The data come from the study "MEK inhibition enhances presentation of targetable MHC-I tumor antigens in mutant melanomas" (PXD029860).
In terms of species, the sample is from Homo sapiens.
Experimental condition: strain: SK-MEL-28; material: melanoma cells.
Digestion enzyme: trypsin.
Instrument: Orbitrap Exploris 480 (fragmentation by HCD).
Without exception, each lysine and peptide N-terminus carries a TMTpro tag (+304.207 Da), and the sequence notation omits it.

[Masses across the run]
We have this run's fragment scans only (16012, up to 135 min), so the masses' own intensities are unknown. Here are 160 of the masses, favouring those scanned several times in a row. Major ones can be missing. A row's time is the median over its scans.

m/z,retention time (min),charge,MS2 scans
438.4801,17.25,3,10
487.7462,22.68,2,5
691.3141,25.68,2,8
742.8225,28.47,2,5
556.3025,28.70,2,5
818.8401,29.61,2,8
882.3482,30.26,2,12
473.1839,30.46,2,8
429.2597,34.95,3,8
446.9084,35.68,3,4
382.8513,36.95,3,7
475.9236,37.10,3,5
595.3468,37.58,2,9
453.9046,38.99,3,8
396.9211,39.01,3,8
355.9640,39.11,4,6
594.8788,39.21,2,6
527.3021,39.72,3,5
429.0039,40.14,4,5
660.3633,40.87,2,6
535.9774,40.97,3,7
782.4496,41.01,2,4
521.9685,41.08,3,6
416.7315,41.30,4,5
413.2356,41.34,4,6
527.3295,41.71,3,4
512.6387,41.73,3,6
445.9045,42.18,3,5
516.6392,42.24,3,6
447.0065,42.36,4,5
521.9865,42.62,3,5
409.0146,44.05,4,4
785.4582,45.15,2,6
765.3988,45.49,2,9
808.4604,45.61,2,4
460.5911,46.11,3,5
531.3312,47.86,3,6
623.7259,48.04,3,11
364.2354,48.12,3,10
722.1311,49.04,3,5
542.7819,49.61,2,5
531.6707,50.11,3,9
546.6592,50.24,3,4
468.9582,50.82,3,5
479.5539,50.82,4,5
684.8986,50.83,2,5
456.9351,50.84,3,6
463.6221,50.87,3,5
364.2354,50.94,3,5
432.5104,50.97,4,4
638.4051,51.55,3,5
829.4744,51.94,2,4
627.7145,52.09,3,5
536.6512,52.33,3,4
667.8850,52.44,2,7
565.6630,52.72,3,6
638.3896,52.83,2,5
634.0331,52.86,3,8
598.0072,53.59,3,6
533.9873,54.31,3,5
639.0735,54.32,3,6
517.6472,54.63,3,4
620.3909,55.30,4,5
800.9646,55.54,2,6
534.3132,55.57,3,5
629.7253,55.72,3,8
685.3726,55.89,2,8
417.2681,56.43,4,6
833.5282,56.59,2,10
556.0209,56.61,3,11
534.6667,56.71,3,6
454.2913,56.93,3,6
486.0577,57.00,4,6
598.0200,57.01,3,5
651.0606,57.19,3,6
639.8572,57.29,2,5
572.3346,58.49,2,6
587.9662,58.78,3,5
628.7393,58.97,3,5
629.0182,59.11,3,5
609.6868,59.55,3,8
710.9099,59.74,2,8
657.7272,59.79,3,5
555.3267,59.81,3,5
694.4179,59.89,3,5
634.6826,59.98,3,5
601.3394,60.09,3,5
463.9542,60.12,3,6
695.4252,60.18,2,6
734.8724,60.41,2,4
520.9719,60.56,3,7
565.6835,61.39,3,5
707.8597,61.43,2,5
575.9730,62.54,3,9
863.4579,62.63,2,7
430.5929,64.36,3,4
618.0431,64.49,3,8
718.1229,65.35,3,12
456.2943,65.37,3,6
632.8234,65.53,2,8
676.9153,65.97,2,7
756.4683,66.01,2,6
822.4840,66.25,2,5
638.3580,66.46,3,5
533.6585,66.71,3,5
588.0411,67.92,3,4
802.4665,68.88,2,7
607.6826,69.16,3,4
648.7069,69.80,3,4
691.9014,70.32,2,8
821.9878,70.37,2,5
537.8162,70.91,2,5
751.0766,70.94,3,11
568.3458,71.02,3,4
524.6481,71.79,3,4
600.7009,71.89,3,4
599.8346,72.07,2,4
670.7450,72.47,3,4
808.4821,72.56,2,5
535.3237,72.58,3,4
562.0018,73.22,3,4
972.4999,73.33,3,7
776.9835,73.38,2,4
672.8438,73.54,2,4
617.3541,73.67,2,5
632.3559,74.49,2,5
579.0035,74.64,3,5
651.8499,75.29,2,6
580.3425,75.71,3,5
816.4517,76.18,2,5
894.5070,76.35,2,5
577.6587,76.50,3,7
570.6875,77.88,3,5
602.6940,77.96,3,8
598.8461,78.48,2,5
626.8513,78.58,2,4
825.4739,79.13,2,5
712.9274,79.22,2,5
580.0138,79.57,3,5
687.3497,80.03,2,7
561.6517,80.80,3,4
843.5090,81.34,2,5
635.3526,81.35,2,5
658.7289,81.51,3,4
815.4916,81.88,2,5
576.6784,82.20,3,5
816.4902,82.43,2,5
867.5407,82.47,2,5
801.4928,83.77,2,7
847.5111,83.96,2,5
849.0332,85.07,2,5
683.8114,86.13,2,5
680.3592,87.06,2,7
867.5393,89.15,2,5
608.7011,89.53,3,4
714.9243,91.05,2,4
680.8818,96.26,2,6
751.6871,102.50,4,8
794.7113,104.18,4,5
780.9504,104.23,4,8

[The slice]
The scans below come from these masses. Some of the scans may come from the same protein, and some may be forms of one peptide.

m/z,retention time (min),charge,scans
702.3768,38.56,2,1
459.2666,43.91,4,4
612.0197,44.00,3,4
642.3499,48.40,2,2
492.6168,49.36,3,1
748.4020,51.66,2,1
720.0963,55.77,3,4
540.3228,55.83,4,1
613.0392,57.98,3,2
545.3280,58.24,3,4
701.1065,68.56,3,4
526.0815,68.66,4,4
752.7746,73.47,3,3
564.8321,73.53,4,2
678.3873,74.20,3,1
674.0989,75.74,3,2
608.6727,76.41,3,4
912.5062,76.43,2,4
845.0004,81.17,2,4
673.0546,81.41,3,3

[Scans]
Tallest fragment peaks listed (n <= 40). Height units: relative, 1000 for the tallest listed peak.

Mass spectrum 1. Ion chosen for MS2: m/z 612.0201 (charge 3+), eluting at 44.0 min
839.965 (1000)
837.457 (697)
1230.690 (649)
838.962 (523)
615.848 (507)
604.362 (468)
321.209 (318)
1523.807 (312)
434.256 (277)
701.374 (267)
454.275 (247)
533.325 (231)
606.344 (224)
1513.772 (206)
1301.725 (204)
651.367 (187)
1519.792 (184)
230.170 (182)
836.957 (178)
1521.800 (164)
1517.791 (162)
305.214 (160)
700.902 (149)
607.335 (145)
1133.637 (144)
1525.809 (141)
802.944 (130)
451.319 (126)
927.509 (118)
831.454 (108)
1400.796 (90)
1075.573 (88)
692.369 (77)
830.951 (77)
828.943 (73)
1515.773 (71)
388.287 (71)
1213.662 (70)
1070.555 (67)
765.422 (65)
Peak labels:
451.319 → y(1) +K
454.275 → y(4)++ +YHR
1133.637 → y(6) +PE
1230.690 → y(7) +P
615.848 → y(7)++
1301.725 → y(8) +A
651.367 → y(8)++
1400.796 → y(9) +V
700.902 → y(9)++
434.256 → b(1) +E
533.325 → b(2) +V
604.362 → b(3) +A
927.509 → b(6) +PPE
692.369 → b(9)++ +YHR
1213.662 → y(7)-NH3
607.335 → y(7)-NH3++
606.344 → p-NH3+++
305.214 → cleaved tag
Match: EVAPPEYHRK
Confidence in the match: 99%
Source protein: Mortality factor 4-like protein 1 (MORF4L1, Q9UBU8)

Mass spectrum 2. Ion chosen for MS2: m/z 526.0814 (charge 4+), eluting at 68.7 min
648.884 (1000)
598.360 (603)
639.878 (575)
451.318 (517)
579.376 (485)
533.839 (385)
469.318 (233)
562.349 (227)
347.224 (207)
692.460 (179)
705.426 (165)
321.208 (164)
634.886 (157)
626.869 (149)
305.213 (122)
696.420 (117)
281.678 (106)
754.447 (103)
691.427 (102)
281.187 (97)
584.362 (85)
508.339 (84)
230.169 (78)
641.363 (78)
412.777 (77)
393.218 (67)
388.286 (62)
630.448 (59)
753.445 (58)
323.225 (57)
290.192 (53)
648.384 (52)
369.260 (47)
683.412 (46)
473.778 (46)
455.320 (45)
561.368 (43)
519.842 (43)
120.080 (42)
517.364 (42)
Peak labels:
451.318 → y(1) +K
579.376 → y(2) +Q
290.192 → y(2)++
692.460 → y(3) +I
369.260 → b(1)++ +K
412.777 → b(2)++ +S
469.318 → b(3)++ +L
533.839 → b(4)++ +E
598.360 → b(5)++ +E
648.884 → b(6)++ +T
705.426 → b(7)++ +I
561.368 → y(2)-H2O
562.349 → y(2)-NH3
281.678 → y(2)-NH3++
639.878 → b(6)-H2O++
696.420 → b(7)-H2O++
305.213 → cleaved tag
Match: KSLEETIIQK
Confidence in the match: 99%
Source protein: Golgi-specific brefeldin A-resistance guanine nucleotide exchange factor 1 (GBF1, Q92538)

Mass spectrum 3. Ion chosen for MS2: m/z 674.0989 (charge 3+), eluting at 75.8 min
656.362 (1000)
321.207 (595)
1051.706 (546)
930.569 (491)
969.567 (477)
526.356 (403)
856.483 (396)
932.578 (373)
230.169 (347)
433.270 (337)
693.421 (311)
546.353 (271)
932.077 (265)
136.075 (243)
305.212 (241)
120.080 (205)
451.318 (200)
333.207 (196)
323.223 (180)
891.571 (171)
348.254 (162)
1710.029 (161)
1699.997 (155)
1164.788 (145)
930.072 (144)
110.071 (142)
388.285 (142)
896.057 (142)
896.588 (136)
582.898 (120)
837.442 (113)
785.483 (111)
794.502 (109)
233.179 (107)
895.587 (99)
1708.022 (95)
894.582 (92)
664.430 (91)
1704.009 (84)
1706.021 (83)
Peak labels:
451.318 → y(1) +K
1051.706 → y(4) +PAK
526.356 → y(4)++
1164.788 → y(5) +L
582.898 → y(5)++
664.430 → y(6)++ +Y
794.502 → y(8)++ +LF
433.270 → b(1) +Q
546.353 → b(2) +L
693.421 → b(3) +F
856.483 → b(4) +Y
969.567 → b(5) +L
785.483 → b(8)++ +PAK
120.080 → Imm-F
136.075 → Imm-Y
305.212 → cleaved tag
Match: QLFYLPAKK
Confidence in the match: 99%
Source protein: Mortality factor 4-like protein 1 (MORF4L1, Q9UBU8)

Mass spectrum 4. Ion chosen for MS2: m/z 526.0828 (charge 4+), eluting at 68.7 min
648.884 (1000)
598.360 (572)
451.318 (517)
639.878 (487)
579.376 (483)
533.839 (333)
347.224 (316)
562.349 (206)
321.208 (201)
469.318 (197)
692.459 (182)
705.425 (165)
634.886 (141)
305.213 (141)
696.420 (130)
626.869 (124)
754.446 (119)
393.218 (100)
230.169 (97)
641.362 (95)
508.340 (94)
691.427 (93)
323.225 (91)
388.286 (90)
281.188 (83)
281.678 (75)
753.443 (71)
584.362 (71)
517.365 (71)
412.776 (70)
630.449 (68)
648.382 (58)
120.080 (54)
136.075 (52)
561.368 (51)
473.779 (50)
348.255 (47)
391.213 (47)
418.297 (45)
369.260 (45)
The same precursor as scan 2 and at about the same time. Recurring here: scan 2's b(3)++, b(4)++, b(5)++, b(6)++, b(7)++, y(1), y(2) and y(3).
Peak labels:
451.318 → y(1) +K
579.376 → y(2) +Q
692.459 → y(3) +I
369.260 → b(1)++ +K
412.776 → b(2)++ +S
469.318 → b(3)++ +L
533.839 → b(4)++ +E
598.360 → b(5)++ +E
648.884 → b(6)++ +T
705.425 → b(7)++ +I
561.368 → y(2)-H2O
562.349 → y(2)-NH3
281.678 → y(2)-NH3++
639.878 → b(6)-H2O++
696.420 → b(7)-H2O++
305.213 → cleaved tag
Match: KSLEETIIQK
Confidence in the match: 99%
Source protein: Golgi-specific brefeldin A-resistance guanine nucleotide exchange factor 1 (GBF1, Q92538)

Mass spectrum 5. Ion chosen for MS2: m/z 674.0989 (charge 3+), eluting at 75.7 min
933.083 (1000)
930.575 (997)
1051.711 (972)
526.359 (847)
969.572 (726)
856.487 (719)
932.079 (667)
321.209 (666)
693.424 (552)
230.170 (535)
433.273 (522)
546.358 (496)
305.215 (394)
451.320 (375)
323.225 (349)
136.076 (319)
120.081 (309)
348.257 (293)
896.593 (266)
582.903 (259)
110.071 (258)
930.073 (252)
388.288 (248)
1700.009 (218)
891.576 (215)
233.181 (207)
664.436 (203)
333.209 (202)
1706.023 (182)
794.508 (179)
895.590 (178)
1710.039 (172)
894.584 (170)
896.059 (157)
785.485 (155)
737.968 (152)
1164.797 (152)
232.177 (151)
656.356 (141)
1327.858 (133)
Same precursor as scan 3 and at about the same time. Recurring here: that scan's b(8)++, y(1), y(4), y(4)++, y(5), y(5)++, y(6)++ and y(8)++.
Peak labels:
451.320 → y(1) +K
1051.711 → y(4) +PAK
526.359 → y(4)++
1164.797 → y(5) +L
582.903 → y(5)++
1327.858 → y(6) +Y
664.436 → y(6)++
737.968 → y(7)++ +F
794.508 → y(8)++ +L
433.273 → b(1) +Q
546.358 → b(2) +L
693.424 → b(3) +F
856.487 → b(4) +Y
969.572 → b(5) +L
785.485 → b(8)++ +PAK
120.081 → Imm-F
136.076 → Imm-Y
305.215 → cleaved tag
Match: QLFYLPAKK
Confidence in the match: 99%
Source protein: Mortality factor 4-like protein 1 (MORF4L1, Q9UBU8)

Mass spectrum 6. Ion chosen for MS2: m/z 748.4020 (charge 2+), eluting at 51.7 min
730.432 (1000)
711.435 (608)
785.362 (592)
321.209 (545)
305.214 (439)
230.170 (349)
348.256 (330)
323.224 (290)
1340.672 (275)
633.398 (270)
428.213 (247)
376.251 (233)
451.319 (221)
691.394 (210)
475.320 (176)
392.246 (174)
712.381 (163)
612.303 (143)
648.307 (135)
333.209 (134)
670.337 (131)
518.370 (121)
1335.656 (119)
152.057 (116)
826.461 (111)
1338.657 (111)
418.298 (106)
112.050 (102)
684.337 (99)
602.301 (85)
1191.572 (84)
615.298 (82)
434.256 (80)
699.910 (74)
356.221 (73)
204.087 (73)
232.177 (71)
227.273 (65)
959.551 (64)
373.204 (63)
Peak labels:
451.319 → y(1) +K
711.435 → y(3) +PY
826.461 → y(4) +D
392.246 → b(1) +S
670.337 → b(3) +YD
785.362 → b(4) +D
305.214 → cleaved tag
Match: SYDDPYK
Confidence in the match: 95%
Source protein: RNA-binding protein 14 (RBM14, Q96PK6)

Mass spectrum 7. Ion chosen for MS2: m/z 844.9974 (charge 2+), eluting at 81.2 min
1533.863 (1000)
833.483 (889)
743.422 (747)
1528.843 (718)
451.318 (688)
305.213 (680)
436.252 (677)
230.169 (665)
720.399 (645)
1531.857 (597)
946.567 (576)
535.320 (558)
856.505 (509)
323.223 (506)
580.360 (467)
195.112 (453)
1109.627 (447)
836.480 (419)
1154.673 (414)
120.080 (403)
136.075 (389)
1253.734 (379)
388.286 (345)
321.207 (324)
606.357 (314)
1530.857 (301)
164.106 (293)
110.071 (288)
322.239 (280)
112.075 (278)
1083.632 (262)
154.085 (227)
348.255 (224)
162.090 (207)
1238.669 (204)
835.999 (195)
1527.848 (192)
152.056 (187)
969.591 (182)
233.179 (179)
Peak labels: none
Match: no peptide assigned

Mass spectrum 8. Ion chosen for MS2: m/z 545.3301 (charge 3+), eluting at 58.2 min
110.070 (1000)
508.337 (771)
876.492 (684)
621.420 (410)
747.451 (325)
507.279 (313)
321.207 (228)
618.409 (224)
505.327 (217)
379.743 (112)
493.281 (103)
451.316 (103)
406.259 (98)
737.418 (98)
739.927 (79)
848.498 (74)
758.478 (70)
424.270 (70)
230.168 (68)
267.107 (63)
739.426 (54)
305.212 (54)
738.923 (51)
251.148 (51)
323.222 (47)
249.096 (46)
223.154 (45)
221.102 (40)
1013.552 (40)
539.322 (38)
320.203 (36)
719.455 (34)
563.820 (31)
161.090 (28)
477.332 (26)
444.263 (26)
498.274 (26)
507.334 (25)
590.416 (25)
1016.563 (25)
Peak labels:
451.316 → y(1) +K
508.337 → y(2) +G
621.420 → y(3) +L
758.478 → y(4) +H
379.743 → y(4)++
444.263 → y(5)++ +E
1016.563 → y(6) +E
406.259 → b(1) +T
505.327 → b(2) +V
618.409 → b(3) +I
747.451 → b(4) +E
876.492 → b(5) +E
1013.552 → b(6) +H
507.279 → b(6)++
563.820 → b(7)++ +L
498.274 → b(6)-H2O++
477.332 → a(2)
590.416 → a(3)
719.455 → a(4)
848.498 → a(5)
539.322 → p-H2O+++
223.154 → HL-CO internal
249.096 → EH-H2O internal
251.148 → HL internal
267.107 → EH internal
110.070 → Imm-H
305.212 → cleaved tag
Match: TVIEEHLGK
Confidence in the match: 99%
Source protein: Ribosomal protein uL30-like (RPL7L1, Q6DKI1)

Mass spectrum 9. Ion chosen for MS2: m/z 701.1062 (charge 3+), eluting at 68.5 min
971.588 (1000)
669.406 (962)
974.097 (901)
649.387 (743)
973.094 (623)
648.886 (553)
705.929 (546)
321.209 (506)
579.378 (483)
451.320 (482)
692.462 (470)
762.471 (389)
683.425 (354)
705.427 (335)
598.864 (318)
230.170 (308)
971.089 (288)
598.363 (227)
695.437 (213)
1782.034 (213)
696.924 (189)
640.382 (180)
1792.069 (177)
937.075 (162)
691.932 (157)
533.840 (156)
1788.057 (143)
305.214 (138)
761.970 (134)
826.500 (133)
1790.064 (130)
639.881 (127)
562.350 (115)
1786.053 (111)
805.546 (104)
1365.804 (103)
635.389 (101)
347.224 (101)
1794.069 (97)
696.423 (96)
Same neutral mass as scan 2, at another charge and at about the same time. Shared peaks include that scan's b(4)++, b(5)++, b(6)++, b(7)++, y(1), y(2) and y(3).
Peak labels:
451.320 → y(1) +K
579.378 → y(2) +Q
692.462 → y(3) +I
805.546 → y(4) +I
533.840 → b(4)++
598.363 → b(5)++ +E
648.886 → b(6)++ +T
705.427 → b(7)++ +I
761.970 → b(8)++ +I
562.350 → y(2)-NH3
639.881 → b(6)-H2O++
696.423 → b(7)-H2O++
695.437 → p-NH3+++
305.214 → cleaved tag
598.864 → b(5)++ isotope
640.382 → b(6)-H2O++ isotope
649.387 → b(6)++ isotope
705.929 → b(7)++ isotope
Match: KSLEETIIQK
Confidence in the match: 99%
Source protein: Golgi-specific brefeldin A-resistance guanine nucleotide exchange factor 1 (GBF1, Q92538)

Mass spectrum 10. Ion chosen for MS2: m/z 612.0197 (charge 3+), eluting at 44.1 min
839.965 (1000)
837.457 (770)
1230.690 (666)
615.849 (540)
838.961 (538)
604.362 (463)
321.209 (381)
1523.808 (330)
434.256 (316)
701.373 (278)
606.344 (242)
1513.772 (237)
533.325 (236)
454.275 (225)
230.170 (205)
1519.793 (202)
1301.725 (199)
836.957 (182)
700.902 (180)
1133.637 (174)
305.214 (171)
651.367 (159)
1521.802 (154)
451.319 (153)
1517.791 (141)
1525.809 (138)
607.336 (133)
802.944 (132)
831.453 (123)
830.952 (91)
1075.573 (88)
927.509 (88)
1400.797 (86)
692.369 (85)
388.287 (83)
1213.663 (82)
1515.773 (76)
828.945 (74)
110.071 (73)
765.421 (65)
Same precursor as scan 1 and at about the same time. The peaks in common include scan 1's y(4)++, y(6), y(7), y(7)++, y(8), y(8)++, y(9) and y(9)++.
Peak labels:
451.319 → y(1) +K
454.275 → y(4)++ +YHR
1133.637 → y(6) +PE
1230.690 → y(7) +P
615.849 → y(7)++
1301.725 → y(8) +A
651.367 → y(8)++
1400.797 → y(9) +V
700.902 → y(9)++
434.256 → b(1) +E
533.325 → b(2) +V
604.362 → b(3) +A
927.509 → b(6) +PPE
692.369 → b(9)++ +YHR
1213.663 → y(7)-NH3
607.336 → y(7)-NH3++
606.344 → p-NH3+++
110.071 → Imm-H
305.214 → cleaved tag
Match: EVAPPEYHRK
Confidence in the match: 99%
Source protein: Mortality factor 4-like protein 1 (MORF4L1, Q9UBU8)

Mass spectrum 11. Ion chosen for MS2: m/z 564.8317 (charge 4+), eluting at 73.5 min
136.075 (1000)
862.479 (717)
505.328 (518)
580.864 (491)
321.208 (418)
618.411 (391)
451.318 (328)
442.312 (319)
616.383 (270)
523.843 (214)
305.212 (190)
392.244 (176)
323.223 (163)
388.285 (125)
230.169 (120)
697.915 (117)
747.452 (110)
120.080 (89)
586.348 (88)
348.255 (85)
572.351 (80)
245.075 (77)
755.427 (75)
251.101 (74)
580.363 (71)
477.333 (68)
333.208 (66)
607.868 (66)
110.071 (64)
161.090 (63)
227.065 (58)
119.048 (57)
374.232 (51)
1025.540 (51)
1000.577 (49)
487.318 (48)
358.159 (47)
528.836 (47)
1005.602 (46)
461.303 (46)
Peak labels:
451.318 → y(1) +K
442.312 → y(2)++ +K
523.843 → y(3)++ +Y
580.864 → y(4)++ +N
616.383 → y(5)++ +A
697.915 → y(6)++ +Y
755.427 → y(7)++ +D
392.244 → b(1) +S
505.328 → b(2) +I
618.411 → b(3) +L
747.452 → b(4) +E
862.479 → b(5) +D
1025.540 → b(6) +Y
572.351 → y(4)-NH3++
607.868 → y(5)-NH3++
487.318 → b(2)-H2O
477.333 → a(2)
227.065 → ED-H2O internal
245.075 → ED internal
358.159 → LED internal
136.075 → Imm-Y
305.212 → cleaved tag
Match: SILEDYANYKK
Confidence in the match: 99%
Source protein: Mortality factor 4-like protein 1 (MORF4L1, Q9UBU8)

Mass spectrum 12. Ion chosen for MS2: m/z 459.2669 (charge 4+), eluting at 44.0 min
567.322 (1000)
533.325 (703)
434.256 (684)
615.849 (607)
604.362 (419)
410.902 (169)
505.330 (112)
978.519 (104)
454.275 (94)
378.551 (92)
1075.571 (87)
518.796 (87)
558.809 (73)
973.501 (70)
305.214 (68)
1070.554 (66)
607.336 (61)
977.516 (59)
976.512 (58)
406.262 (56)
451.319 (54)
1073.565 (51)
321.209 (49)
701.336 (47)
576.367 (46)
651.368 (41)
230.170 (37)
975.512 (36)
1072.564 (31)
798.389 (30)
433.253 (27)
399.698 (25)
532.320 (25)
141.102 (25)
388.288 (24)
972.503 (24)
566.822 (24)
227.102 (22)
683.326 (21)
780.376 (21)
Same neutral mass as scan 1, at another charge and at about the same time. Shared peaks include that scan's b(1), b(2), b(3), y(1), y(4)++, y(7)++ and y(8)++.
Peak labels:
451.319 → y(1) +K
454.275 → y(4)++ +YHR
518.796 → y(5)++ +E
567.322 → y(6)++ +P
378.551 → y(6)+++
615.849 → y(7)++ +P
410.902 → y(7)+++
651.368 → y(8)++ +A
434.256 → b(1) +E
533.325 → b(2) +V
604.362 → b(3) +A
558.809 → y(6)-NH3++
607.336 → y(7)-NH3++
1072.564 → b(7)-H2O
406.262 → a(1)
505.330 → a(2)
576.367 → a(3)
227.102 → PE internal
683.326 → PEYHR internal
780.376 → PPEYHR internal
305.214 → cleaved tag
Match: EVAPPEYHRK
Confidence in the match: 99%
Source protein: Mortality factor 4-like protein 1 (MORF4L1, Q9UBU8)

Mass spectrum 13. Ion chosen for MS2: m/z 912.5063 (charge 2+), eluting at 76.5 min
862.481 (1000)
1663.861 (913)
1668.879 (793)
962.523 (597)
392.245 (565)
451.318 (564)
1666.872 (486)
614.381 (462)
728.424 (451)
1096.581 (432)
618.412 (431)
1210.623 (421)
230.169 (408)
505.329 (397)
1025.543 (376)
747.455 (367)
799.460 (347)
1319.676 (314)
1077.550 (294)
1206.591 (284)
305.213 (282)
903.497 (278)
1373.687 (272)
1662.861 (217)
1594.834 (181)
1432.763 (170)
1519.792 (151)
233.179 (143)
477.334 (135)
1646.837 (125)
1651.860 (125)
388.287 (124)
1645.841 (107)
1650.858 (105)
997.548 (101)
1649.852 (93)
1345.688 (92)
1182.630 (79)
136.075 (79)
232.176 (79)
Against scan 11, the neutral mass is about 432.30 Da lighter. The peaks in common include that scan's b(1), b(2), b(3), b(4), b(5), b(6) and y(1).
Peak labels:
451.318 → y(1) +K
614.381 → y(2) +Y
728.424 → y(3) +N
799.460 → y(4) +A
962.523 → y(5) +Y
1077.550 → y(6) +D
1206.591 → y(7) +E
1319.676 → y(8) +L
1432.763 → y(9) +I
392.245 → b(1) +S
505.329 → b(2) +I
618.412 → b(3) +L
747.455 → b(4) +E
862.481 → b(5) +D
1025.543 → b(6) +Y
1096.581 → b(7) +A
1210.623 → b(8) +N
1373.687 → b(9) +Y
477.334 → a(2)
997.548 → a(6)
1182.630 → a(8)
1345.688 → a(9)
903.497 → p-H2O++
136.075 → Imm-Y
305.213 → cleaved tag
Match: SILEDYANYK
Confidence in the match: 99%
Source protein: Mortality factor 4-like protein 1 (MORF4L1, Q9UBU8)

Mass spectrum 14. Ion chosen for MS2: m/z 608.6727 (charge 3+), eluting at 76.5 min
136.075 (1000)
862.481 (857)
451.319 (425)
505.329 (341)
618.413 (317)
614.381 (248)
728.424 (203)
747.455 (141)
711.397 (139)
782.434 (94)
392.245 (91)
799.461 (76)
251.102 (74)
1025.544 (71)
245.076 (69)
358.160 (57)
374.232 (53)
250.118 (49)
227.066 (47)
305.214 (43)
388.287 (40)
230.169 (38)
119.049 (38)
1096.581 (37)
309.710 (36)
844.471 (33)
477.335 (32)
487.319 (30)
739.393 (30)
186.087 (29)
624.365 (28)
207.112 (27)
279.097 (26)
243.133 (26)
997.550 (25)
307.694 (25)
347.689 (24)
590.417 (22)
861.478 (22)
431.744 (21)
Same neutral mass as scan 13, at another charge and at about the same time. Recurring here: that scan's b(4), b(5), b(6), b(7), y(1), y(2), y(3) and y(4).
Peak labels:
451.319 → y(1) +K
614.381 → y(2) +Y
307.694 → y(2)++
728.424 → y(3) +N
799.461 → y(4) +A
392.245 → b(1) +S
505.329 → b(2) +I
618.413 → b(3) +L
747.455 → b(4) +E
862.481 → b(5) +D
1025.544 → b(6) +Y
1096.581 → b(7) +A
711.397 → y(3)-NH3
782.434 → y(4)-NH3
487.319 → b(2)-H2O
844.471 → b(5)-H2O
477.335 → a(2)
590.417 → a(3)
997.550 → a(6)
186.087 → AN internal
227.066 → ED-H2O internal
243.133 → LE internal
245.076 → ED internal
251.102 → DY-CO internal
279.097 → DY internal
358.160 → LED internal
136.075 → Imm-Y
305.214 → cleaved tag
Match: SILEDYANYK
Confidence in the match: 99%
Source protein: Mortality factor 4-like protein 1 (MORF4L1, Q9UBU8)

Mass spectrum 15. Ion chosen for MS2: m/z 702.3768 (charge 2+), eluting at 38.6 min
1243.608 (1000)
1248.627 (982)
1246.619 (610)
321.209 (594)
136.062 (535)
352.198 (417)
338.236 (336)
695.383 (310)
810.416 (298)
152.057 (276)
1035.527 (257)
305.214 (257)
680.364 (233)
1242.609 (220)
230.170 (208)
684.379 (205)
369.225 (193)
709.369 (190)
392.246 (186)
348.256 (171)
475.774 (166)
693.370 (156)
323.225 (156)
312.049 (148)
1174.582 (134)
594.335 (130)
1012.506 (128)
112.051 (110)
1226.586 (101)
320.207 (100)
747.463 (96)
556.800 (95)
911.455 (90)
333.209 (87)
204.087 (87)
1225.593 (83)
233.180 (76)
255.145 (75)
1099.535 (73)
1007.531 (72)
Peak labels:
369.225 → y(3) +PPR
594.335 → y(5) +PQ
695.383 → y(6) +T
911.455 → y(8) +SE
1012.506 → y(9) +T
392.246 → b(1) +S
709.369 → b(4) +TSE
810.416 → b(5) +T
1035.527 → b(7) +PQ
255.145 → y(2)-NH3
352.198 → y(3)-NH3
1007.531 → a(7)
693.370 → p-H2O++
305.214 → cleaved tag
Match: STSETPQPPR
Confidence in the match: 99%
Source protein: Mortality factor 4-like protein 1 (MORF4L1, Q9UBU8)

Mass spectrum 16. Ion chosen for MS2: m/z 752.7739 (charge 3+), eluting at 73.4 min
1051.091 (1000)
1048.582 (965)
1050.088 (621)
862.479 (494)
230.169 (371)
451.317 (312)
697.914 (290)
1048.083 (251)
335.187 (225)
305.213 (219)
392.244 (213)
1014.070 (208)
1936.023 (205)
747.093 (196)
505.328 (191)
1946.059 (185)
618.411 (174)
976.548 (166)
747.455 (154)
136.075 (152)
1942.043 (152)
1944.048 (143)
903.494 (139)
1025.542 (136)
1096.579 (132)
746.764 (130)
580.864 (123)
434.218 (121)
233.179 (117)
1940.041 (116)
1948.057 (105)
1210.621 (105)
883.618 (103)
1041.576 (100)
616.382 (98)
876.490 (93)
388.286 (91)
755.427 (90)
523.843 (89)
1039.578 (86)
The same neutral mass as scan 11, in a different charge state and at about the same time. Shared peaks include that scan's b(5), b(6), y(1), y(3)++, y(4)++, y(5)++, y(6)++ and y(7)++.
Peak labels:
451.317 → y(1) +K
883.618 → y(2) +K
523.843 → y(3)++ +Y
580.864 → y(4)++ +N
616.382 → y(5)++ +A
697.914 → y(6)++ +Y
755.427 → y(7)++ +D
876.490 → y(9)++ +LE
392.244 → b(1) +S
505.328 → b(2) +I
618.411 → b(3) +L
747.455 → b(4) +E
862.479 → b(5) +D
1025.542 → b(6) +Y
1096.579 → b(7) +A
1210.621 → b(8) +N
903.494 → b(10)++ +YK
746.764 → p-H2O+++
747.093 → p-NH3+++
136.075 → Imm-Y
305.213 → cleaved tag
Match: SILEDYANYKK
Confidence in the match: 99%
Source protein: Mortality factor 4-like protein 1 (MORF4L1, Q9UBU8)

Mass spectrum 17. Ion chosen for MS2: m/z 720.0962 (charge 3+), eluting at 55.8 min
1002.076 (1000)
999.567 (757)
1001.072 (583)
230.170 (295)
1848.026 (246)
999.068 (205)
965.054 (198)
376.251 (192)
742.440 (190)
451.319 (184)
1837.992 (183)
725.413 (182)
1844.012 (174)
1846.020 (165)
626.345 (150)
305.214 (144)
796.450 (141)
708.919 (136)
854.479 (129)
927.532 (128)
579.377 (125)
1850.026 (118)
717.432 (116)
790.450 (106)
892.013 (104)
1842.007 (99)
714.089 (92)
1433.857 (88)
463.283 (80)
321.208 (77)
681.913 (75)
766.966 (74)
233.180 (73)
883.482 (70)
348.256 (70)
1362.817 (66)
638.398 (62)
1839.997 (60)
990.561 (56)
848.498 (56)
Peak labels:
451.319 → y(1) +K
579.377 → y(2) +Q
742.440 → y(3) +Y
638.398 → y(5)++ +TK
1362.817 → y(6) +S
681.913 → y(6)++
1433.857 → y(7) +A
717.432 → y(7)++
766.966 → y(8)++ +V
848.498 → y(9)++ +Y
892.013 → y(10)++ +S
376.251 → b(1) +A
463.283 → b(2) +S
626.345 → b(3) +Y
725.413 → b(4) +V
796.450 → b(5) +A
883.482 → b(6) +S
708.919 → b(8)++ +TK
790.450 → b(9)++ +Y
854.479 → b(10)++ +Q
348.256 → a(1)
714.089 → p-H2O+++
305.214 → cleaved tag
Match: ASYVASTKYQK
Confidence in the match: 99%
Source protein: Catenin alpha-1 (CTNNA1, P35221) (or a close relative)

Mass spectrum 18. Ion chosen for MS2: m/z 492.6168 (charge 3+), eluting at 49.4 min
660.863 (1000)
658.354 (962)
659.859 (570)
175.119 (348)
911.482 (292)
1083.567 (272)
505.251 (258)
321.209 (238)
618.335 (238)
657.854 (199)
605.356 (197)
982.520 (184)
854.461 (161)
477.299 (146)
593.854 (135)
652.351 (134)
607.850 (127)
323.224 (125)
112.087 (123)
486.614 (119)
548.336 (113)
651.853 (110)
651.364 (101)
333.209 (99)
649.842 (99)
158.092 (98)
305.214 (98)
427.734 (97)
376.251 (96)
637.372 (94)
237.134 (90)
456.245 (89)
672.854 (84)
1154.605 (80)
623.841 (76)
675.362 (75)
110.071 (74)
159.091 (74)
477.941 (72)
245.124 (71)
Peak labels:
175.119 → y(1) +R
505.251 → y(4) +GWS
618.335 → y(5) +L
376.251 → b(1) +A
477.299 → b(2) +T
548.336 → b(3) +A
605.356 → b(4) +G
607.850 → b(9)++
651.364 → b(10)++ +S
158.092 → y(1)-NH3
245.124 → y(2)-NH3
854.461 → y(7)-NH3
427.734 → y(7)-NH3++
911.482 → y(8)-NH3
456.245 → y(8)-NH3++
982.520 → y(9)-NH3
1083.567 → y(10)-NH3
486.614 → p-H2O+++
112.087 → Imm-R-NH3
159.091 → Imm-W
305.214 → cleaved tag
Match: ATAGPRLGWSR
Confidence in the match: 99%
Source protein: Liprin-beta-1 (PPFIBP1, Q86W92)

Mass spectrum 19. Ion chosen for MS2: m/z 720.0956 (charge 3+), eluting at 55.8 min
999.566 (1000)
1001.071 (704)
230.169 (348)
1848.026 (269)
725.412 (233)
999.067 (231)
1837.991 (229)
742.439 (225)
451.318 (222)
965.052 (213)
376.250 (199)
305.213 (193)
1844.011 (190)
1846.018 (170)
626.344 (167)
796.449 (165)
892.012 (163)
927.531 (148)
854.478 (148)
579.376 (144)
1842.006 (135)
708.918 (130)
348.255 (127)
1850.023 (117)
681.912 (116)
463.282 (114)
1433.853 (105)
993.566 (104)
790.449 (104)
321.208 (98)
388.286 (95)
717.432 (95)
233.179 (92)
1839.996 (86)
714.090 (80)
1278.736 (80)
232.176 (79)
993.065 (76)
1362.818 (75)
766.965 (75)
Same precursor as scan 17 and at about the same time. Shared peaks include that scan's y(2), y(3), y(6), y(6)++, y(7), y(7)++, y(8)++ and y(10)++.
Peak labels:
451.318 → y(1) +K
579.376 → y(2) +Q
742.439 → y(3) +Y
1362.818 → y(6) +STK
681.912 → y(6)++
1433.853 → y(7) +A
717.432 → y(7)++
766.965 → y(8)++ +V
892.012 → y(10)++ +SY
376.250 → b(1) +A
463.282 → b(2) +S
626.344 → b(3) +Y
725.412 → b(4) +V
796.449 → b(5) +A
708.918 → b(8)++ +STK
790.449 → b(9)++ +Y
854.478 → b(10)++ +Q
348.255 → a(1)
714.090 → p-H2O+++
305.213 → cleaved tag
Match: ASYVASTKYQK
Confidence in the match: 99%
Source protein: Catenin alpha-1 (CTNNA1, P35221) (or a close relative)

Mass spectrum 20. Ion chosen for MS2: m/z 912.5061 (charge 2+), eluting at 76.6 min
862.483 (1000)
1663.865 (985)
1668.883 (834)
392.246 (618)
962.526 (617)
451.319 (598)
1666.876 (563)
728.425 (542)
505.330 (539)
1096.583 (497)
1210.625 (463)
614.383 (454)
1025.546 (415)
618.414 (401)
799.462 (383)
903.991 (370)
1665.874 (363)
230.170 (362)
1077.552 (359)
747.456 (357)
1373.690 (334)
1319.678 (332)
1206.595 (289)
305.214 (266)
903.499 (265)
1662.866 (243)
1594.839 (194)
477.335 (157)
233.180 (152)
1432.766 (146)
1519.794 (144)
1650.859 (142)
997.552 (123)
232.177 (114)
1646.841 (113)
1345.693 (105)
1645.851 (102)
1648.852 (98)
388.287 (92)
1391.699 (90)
The same precursor as scan 13 and at about the same time. The peaks in common include scan 13's y(2), y(3), y(4), y(5), y(6), y(7), y(8) and y(9).
Peak labels:
451.319 → y(1) +K
614.383 → y(2) +Y
728.425 → y(3) +N
799.462 → y(4) +A
962.526 → y(5) +Y
1077.552 → y(6) +D
1206.595 → y(7) +E
1319.678 → y(8) +L
1432.766 → y(9) +I
392.246 → b(1) +S
505.330 → b(2) +I
618.414 → b(3) +L
747.456 → b(4) +E
862.483 → b(5) +D
1025.546 → b(6) +Y
1096.583 → b(7) +A
1210.625 → b(8) +N
1373.690 → b(9) +Y
477.335 → a(2)
997.552 → a(6)
1345.693 → a(9)
903.499 → p-H2O++
903.991 → p-NH3++
305.214 → cleaved tag
Match: SILEDYANYK
Confidence in the match: 99%
Source protein: Mortality factor 4-like protein 1 (MORF4L1, Q9UBU8)

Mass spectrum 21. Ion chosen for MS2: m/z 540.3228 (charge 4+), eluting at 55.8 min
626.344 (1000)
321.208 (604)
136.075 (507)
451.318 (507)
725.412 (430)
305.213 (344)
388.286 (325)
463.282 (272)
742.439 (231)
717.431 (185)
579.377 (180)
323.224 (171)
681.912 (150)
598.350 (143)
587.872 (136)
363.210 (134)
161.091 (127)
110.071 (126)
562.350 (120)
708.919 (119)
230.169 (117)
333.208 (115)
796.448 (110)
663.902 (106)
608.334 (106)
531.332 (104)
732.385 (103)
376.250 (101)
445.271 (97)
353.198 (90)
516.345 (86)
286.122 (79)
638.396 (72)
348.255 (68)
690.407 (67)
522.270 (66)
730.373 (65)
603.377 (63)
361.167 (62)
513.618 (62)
Same neutral mass as scan 19, in a different charge state and at about the same time. The peaks in common include that scan's b(4), b(5), b(8)++, y(1), y(2), y(3), y(6)++ and y(7)++.
Peak labels:
451.318 → y(1) +K
579.377 → y(2) +Q
742.439 → y(3) +Y
587.872 → y(4)++ +K
638.396 → y(5)++ +T
681.912 → y(6)++ +S
717.431 → y(7)++ +A
376.250 → b(1) +A
463.282 → b(2) +S
626.344 → b(3) +Y
725.412 → b(4) +V
796.448 → b(5) +A
708.919 → b(8)++ +STK
562.350 → y(2)-NH3
363.210 → y(3)-NH3++
445.271 → b(2)-H2O
608.334 → b(3)-H2O
348.255 → a(1)
598.350 → a(3)
136.075 → Imm-Y
305.213 → cleaved tag
Match: ASYVASTKYQK
Confidence in the match: 99%
Source protein: Catenin alpha-1 (CTNNA1, P35221) (or a close relative)

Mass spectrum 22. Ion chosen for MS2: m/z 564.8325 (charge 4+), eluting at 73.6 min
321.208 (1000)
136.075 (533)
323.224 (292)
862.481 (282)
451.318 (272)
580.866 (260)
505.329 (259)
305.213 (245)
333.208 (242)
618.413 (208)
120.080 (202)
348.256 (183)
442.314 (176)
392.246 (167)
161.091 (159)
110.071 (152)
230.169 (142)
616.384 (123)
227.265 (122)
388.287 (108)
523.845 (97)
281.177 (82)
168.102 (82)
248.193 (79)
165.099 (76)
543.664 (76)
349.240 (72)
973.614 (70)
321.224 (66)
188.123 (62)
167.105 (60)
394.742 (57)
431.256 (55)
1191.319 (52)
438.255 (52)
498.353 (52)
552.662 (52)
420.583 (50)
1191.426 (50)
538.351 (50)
Same neutral mass as scan 16, in a different charge state and at about the same time. Recurring here: that scan's b(1), b(2), b(3), b(5), y(1), y(3)++, y(4)++ and y(5)++.
Peak labels:
451.318 → y(1) +K
442.314 → y(2)++ +K
523.845 → y(3)++ +Y
580.866 → y(4)++ +N
616.384 → y(5)++ +A
392.246 → b(1) +S
505.329 → b(2) +I
618.413 → b(3) +L
862.481 → b(5) +ED
136.075 → Imm-Y
305.213 → cleaved tag
Match: SILEDYANYKK
Confidence in the match: 99%
Source protein: Mortality factor 4-like protein 1 (MORF4L1, Q9UBU8)

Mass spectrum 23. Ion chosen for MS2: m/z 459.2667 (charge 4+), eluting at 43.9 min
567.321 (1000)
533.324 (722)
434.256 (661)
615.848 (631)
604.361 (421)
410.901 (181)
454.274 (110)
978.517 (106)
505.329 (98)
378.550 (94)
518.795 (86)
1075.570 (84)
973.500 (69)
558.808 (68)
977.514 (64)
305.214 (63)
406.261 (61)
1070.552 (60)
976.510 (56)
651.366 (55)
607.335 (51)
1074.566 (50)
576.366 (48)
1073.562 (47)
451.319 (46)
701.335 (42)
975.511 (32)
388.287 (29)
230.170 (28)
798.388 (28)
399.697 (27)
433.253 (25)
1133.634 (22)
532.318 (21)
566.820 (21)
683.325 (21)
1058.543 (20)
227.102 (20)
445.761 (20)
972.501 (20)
Same neutral mass as scan 10, in a different charge state and at about the same time. Shared peaks include that scan's b(1), b(2), b(3), y(1), y(4)++, y(6), y(7)++ and y(8)++.
Peak labels:
451.319 → y(1) +K
454.274 → y(4)++ +YHR
518.795 → y(5)++ +E
1133.634 → y(6) +P
567.321 → y(6)++
378.550 → y(6)+++
615.848 → y(7)++ +P
410.901 → y(7)+++
651.366 → y(8)++ +A
434.256 → b(1) +E
533.324 → b(2) +V
604.361 → b(3) +A
445.761 → y(4)-NH3++
558.808 → y(6)-NH3++
607.335 → y(7)-NH3++
406.261 → a(1)
505.329 → a(2)
576.366 → a(3)
227.102 → PE internal
683.325 → PEYHR internal
305.214 → cleaved tag
Match: EVAPPEYHRK
Confidence in the match: 99%
Source protein: Mortality factor 4-like protein 1 (MORF4L1, Q9UBU8)

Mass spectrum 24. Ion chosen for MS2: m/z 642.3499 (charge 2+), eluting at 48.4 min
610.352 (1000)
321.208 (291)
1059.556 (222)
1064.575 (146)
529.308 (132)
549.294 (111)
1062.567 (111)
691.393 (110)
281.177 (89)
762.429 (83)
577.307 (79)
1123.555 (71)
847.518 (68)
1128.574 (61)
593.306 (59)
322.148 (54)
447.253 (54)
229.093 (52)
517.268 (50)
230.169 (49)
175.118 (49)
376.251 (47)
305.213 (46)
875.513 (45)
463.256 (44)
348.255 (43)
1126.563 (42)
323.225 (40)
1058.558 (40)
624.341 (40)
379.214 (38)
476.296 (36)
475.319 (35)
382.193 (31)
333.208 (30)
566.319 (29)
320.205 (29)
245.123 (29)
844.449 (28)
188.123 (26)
Peak labels:
175.118 → y(1) +R
593.306 → y(5)
376.251 → b(1) +A
475.319 → b(2) +V
691.393 → b(4) +TD
762.429 → b(5) +A
875.513 → b(6) +I
245.123 → y(2)-NH3
529.308 → y(5)-CH4SO
844.449 → y(8)-CH4SO
348.255 → a(1)
847.518 → a(6)
610.352 → p-CH4SO++
305.213 → cleaved tag
Match: AVTDAIM[Oxidation]SR
Confidence in the match: 90%
Source protein: E3 ubiquitin-protein ligase synoviolin (SYVN1, Q86TM6)

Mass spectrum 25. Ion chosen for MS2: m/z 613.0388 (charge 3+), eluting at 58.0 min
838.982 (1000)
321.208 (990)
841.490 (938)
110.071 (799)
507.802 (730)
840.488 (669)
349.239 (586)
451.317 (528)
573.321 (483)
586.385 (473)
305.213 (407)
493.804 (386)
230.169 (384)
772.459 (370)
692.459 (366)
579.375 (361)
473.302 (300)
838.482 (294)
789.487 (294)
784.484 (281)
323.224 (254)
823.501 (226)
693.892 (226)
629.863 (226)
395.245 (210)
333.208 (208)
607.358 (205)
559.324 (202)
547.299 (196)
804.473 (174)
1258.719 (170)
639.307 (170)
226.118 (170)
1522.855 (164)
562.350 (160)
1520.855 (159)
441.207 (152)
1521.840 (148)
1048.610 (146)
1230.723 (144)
Peak labels:
451.317 → y(1) +K
579.375 → y(2) +Q
692.459 → y(3) +L
823.501 → y(4) +M
1048.610 → y(6) +PQ
789.487 → b(4)
395.245 → b(4)++
507.802 → b(6)++ +PQ
573.321 → b(7)++ +M
1258.719 → b(8) +L
629.863 → b(8)++
693.892 → b(9)++ +Q
562.350 → y(2)-NH3
772.459 → b(4)-NH3
1230.723 → a(8)
607.358 → p-NH3+++
305.213 → cleaved tag
Match: RTLNPQMLQK
Confidence in the match: 99%
Source protein: Protein SDA1 homolog (SDAD1, Q9NVU7)

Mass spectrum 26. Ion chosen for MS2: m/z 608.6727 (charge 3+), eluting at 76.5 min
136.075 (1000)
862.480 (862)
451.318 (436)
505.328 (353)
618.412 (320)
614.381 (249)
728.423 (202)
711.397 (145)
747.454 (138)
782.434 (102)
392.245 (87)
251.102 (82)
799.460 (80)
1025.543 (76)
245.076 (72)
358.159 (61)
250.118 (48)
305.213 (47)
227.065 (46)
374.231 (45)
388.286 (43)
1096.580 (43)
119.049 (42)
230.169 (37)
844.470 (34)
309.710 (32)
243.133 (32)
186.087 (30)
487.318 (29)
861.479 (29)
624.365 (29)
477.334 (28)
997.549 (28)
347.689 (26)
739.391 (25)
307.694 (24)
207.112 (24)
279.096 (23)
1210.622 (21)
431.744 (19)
The same precursor as scan 14 and at about the same time. Recurring here: scan 14's b(5), b(6), b(7), y(1), y(2), y(2)++, y(3) and y(4).
Peak labels:
451.318 → y(1) +K
614.381 → y(2) +Y
307.694 → y(2)++
728.423 → y(3) +N
799.460 → y(4) +A
392.245 → b(1) +S
505.328 → b(2) +I
618.412 → b(3) +L
747.454 → b(4) +E
862.480 → b(5) +D
1025.543 → b(6) +Y
1096.580 → b(7) +A
1210.622 → b(8) +N
711.397 → y(3)-NH3
782.434 → y(4)-NH3
487.318 → b(2)-H2O
844.470 → b(5)-H2O
477.334 → a(2)
997.549 → a(6)
186.087 → AN internal
227.065 → ED-H2O internal
243.133 → LE internal
245.076 → ED internal
251.102 → DY-CO internal
279.096 → DY internal
358.159 → LED internal
136.075 → Imm-Y
305.213 → cleaved tag
Match: SILEDYANYK
Confidence in the match: 99%
Source protein: Mortality factor 4-like protein 1 (MORF4L1, Q9UBU8)

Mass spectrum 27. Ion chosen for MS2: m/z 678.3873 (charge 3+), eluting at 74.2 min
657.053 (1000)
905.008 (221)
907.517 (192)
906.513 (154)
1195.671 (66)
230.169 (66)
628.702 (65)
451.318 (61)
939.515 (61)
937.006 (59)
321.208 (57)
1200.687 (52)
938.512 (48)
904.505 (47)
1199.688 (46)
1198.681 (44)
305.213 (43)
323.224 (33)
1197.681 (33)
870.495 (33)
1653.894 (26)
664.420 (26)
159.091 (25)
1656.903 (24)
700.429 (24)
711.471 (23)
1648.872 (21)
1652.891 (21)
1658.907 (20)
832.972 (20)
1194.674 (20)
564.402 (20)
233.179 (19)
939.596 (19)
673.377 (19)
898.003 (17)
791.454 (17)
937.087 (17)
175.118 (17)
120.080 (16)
Peak labels:
451.318 → y(1) +K
564.402 → y(2) +L
711.471 → y(3) +F
791.454 → y(10)++
700.429 → b(4)-CH4SO
657.053 → p-CH4SO+++
120.080 → Imm-F
159.091 → Imm-W
305.213 → cleaved tag
Match: M[Oxidation]QIAWSREFLK
Confidence in the match: 70%
Source protein: Plasminogen receptor (KT) (PLGRKT, Q9HBL7), if the peptide is right

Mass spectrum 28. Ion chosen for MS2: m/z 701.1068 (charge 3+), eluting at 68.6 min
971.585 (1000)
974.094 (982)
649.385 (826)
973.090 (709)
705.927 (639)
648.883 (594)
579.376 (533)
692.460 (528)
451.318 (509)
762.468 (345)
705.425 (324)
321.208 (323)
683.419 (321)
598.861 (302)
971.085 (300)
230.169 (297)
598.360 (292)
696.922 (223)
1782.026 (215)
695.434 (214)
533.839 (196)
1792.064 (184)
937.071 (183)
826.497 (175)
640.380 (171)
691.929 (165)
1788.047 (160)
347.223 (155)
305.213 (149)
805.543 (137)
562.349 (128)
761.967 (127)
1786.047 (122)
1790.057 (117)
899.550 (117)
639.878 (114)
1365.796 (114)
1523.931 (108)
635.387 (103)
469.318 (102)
The same precursor as scan 9 and at about the same time. The peaks in common include that scan's b(5)++, b(6)++, b(7)++, b(8)++, y(1), y(2), y(3) and y(4).
Peak labels:
451.318 → y(1) +K
579.376 → y(2) +Q
692.460 → y(3) +I
805.543 → y(4) +I
469.318 → b(3)++ +KSL
533.839 → b(4)++ +E
598.360 → b(5)++ +E
648.883 → b(6)++ +T
705.425 → b(7)++ +I
761.967 → b(8)++ +I
562.349 → y(2)-NH3
639.878 → b(6)-H2O++
695.434 → p-NH3+++
305.213 → cleaved tag
598.861 → b(5)++ isotope
640.380 → b(6)-H2O++ isotope
649.385 → b(6)++ isotope
Match: KSLEETIIQK
Confidence in the match: 99%
Source protein: Golgi-specific brefeldin A-resistance guanine nucleotide exchange factor 1 (GBF1, Q92538)

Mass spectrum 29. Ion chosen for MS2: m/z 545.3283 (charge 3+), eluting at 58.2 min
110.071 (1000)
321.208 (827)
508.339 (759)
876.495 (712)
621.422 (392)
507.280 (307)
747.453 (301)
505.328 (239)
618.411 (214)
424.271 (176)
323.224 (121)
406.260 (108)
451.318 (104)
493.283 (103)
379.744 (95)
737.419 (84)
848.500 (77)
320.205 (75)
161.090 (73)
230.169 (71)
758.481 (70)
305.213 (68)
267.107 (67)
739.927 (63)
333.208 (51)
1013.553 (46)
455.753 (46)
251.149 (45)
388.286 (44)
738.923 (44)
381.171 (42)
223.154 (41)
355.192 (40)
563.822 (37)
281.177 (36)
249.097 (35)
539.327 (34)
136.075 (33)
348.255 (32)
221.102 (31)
Same precursor as scan 8 and at about the same time. Recurring here: that scan's b(6), b(6)++, b(7)++, y(1), y(2), y(3), y(4) and y(4)++.
Peak labels:
451.318 → y(1) +K
508.339 → y(2) +G
621.422 → y(3) +L
758.481 → y(4) +H
379.744 → y(4)++
406.260 → b(1) +T
505.328 → b(2) +V
618.411 → b(3) +I
747.453 → b(4) +E
876.495 → b(5) +E
1013.553 → b(6) +H
507.280 → b(6)++
563.822 → b(7)++ +L
848.500 → a(5)
539.327 → p-H2O+++
223.154 → HL-CO internal
249.097 → EH-H2O internal
251.149 → HL internal
267.107 → EH internal
110.071 → Imm-H
305.213 → cleaved tag
Match: TVIEEHLGK
Confidence in the match: 99%
Source protein: Ribosomal protein uL30-like (RPL7L1, Q6DKI1)

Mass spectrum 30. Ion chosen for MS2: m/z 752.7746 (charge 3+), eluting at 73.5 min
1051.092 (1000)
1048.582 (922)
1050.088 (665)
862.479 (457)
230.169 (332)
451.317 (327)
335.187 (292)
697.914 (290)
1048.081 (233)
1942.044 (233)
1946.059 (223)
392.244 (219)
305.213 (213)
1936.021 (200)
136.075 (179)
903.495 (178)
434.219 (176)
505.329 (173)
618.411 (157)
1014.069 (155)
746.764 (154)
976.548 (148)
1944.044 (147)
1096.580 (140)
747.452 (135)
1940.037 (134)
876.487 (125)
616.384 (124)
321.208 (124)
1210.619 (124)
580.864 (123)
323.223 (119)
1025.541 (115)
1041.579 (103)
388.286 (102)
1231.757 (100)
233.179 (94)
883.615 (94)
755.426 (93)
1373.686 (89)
The same neutral mass as scan 22, at another charge and at about the same time. The peaks in common include scan 22's b(1), b(2), b(3), b(5), y(1), y(4)++ and y(5)++.
Peak labels:
451.317 → y(1) +K
883.615 → y(2) +K
580.864 → y(4)++ +NY
1231.757 → y(5) +A
616.384 → y(5)++
697.914 → y(6)++ +Y
755.426 → y(7)++ +D
876.487 → y(9)++ +LE
392.244 → b(1) +S
505.329 → b(2) +I
618.411 → b(3) +L
747.452 → b(4) +E
862.479 → b(5) +D
1025.541 → b(6) +Y
1096.580 → b(7) +A
1210.619 → b(8) +N
1373.686 → b(9) +Y
903.495 → b(10)++ +K
746.764 → p-H2O+++
136.075 → Imm-Y
305.213 → cleaved tag
Match: SILEDYANYKK
Confidence in the match: 99%
Source protein: Mortality factor 4-like protein 1 (MORF4L1, Q9UBU8)

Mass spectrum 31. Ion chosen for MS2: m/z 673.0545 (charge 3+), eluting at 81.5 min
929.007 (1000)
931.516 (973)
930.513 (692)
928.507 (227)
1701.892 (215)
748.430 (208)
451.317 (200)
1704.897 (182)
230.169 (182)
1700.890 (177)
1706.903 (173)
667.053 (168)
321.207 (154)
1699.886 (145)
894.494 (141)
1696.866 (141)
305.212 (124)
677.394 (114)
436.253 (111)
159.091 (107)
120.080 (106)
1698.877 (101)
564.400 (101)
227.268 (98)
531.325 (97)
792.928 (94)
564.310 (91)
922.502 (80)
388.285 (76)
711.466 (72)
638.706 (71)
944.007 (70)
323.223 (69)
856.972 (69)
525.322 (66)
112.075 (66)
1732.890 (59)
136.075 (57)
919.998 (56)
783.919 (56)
Peak labels:
451.317 → y(1) +K
564.400 → y(2) +L
711.466 → y(3) +F
436.253 → b(1) +M
564.310 → b(2) +Q
677.394 → b(3) +I
748.430 → b(4) +A
783.919 → b(10)++
667.053 → p-H2O+++
120.080 → Imm-F
159.091 → Imm-W
305.212 → cleaved tag
Match: MQIAWSREFLK
Confidence in the match: 99%
Source protein: Plasminogen receptor (KT) (PLGRKT, Q9HBL7)

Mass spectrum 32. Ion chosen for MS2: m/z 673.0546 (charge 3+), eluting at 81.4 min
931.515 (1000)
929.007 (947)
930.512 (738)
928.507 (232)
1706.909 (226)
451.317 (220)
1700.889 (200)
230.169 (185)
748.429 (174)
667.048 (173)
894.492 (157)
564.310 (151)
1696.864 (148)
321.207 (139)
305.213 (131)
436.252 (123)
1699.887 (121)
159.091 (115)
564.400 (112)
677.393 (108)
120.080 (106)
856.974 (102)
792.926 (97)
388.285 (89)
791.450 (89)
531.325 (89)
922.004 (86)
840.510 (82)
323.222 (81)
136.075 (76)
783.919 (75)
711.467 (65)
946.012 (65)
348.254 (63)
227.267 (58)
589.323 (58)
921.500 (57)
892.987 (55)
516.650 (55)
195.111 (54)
The same precursor as scan 31 and at about the same time. The peaks in common include that scan's b(1), b(2), b(3), b(4), b(10)++, y(1), y(2) and y(3).
Peak labels:
451.317 → y(1) +K
564.400 → y(2) +L
711.467 → y(3) +F
840.510 → y(4) +E
791.450 → y(10)++
436.252 → b(1) +M
564.310 → b(2) +Q
677.393 → b(3) +I
748.429 → b(4) +A
589.323 → b(7)++ +WSR
783.919 → b(10)++ +EFL
667.048 → p-H2O+++
120.080 → Imm-F
159.091 → Imm-W
305.213 → cleaved tag
Match: MQIAWSREFLK
Confidence in the match: 99%
Source protein: Plasminogen receptor (KT) (PLGRKT, Q9HBL7)

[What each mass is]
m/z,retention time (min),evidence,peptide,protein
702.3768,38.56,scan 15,STSETPQPPR,MORF4L1
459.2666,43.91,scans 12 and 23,EVAPPEYHRK,MORF4L1
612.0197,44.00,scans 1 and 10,EVAPPEYHRK,MORF4L1
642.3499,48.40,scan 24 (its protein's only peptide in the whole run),AVTDAIM[Oxidation]SR,SYVN1 (rests on one peptide)
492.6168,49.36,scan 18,ATAGPRLGWSR,PPFIBP1
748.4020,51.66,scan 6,SYDDPYK,RBM14
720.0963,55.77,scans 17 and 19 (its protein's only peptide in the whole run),ASYVASTKYQK,CTNNA1 (or a close relative) (rests on one peptide)
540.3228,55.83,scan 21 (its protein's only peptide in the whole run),ASYVASTKYQK,CTNNA1 (or a close relative) (rests on one peptide)
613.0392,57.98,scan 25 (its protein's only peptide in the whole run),RTLNPQMLQK,SDAD1 (rests on one peptide)
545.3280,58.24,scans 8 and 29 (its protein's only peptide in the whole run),TVIEEHLGK,RPL7L1 (rests on one peptide)
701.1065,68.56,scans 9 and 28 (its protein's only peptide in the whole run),KSLEETIIQK,GBF1 (rests on one peptide)
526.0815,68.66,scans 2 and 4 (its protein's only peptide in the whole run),KSLEETIIQK,GBF1 (rests on one peptide)
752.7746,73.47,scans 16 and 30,SILEDYANYKK,MORF4L1
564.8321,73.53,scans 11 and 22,SILEDYANYKK,MORF4L1
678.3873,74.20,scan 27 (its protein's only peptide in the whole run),M[Oxidation]QIAWSREFLK (uncertain),"PLGRKT, if the peptide is right (rests on one peptide)"
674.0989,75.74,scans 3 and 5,QLFYLPAKK,MORF4L1
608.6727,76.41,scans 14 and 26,SILEDYANYK,MORF4L1
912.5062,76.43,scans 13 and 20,SILEDYANYK,MORF4L1
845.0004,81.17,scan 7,unknown,-
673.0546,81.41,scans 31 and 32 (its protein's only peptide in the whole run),MQIAWSREFLK,PLGRKT (rests on one peptide)

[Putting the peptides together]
- Scans 1, 3, 5, 10, 11, 12, 13, 14, 15, 16, 20, 22, 23, 26 and 30: 5 peptides of Mortality factor 4-like protein 1 (MORF4L1, Q9UBU8). These scans cover residues 164-173, 219-227, 231-241 and 351-360 of its 362 residues.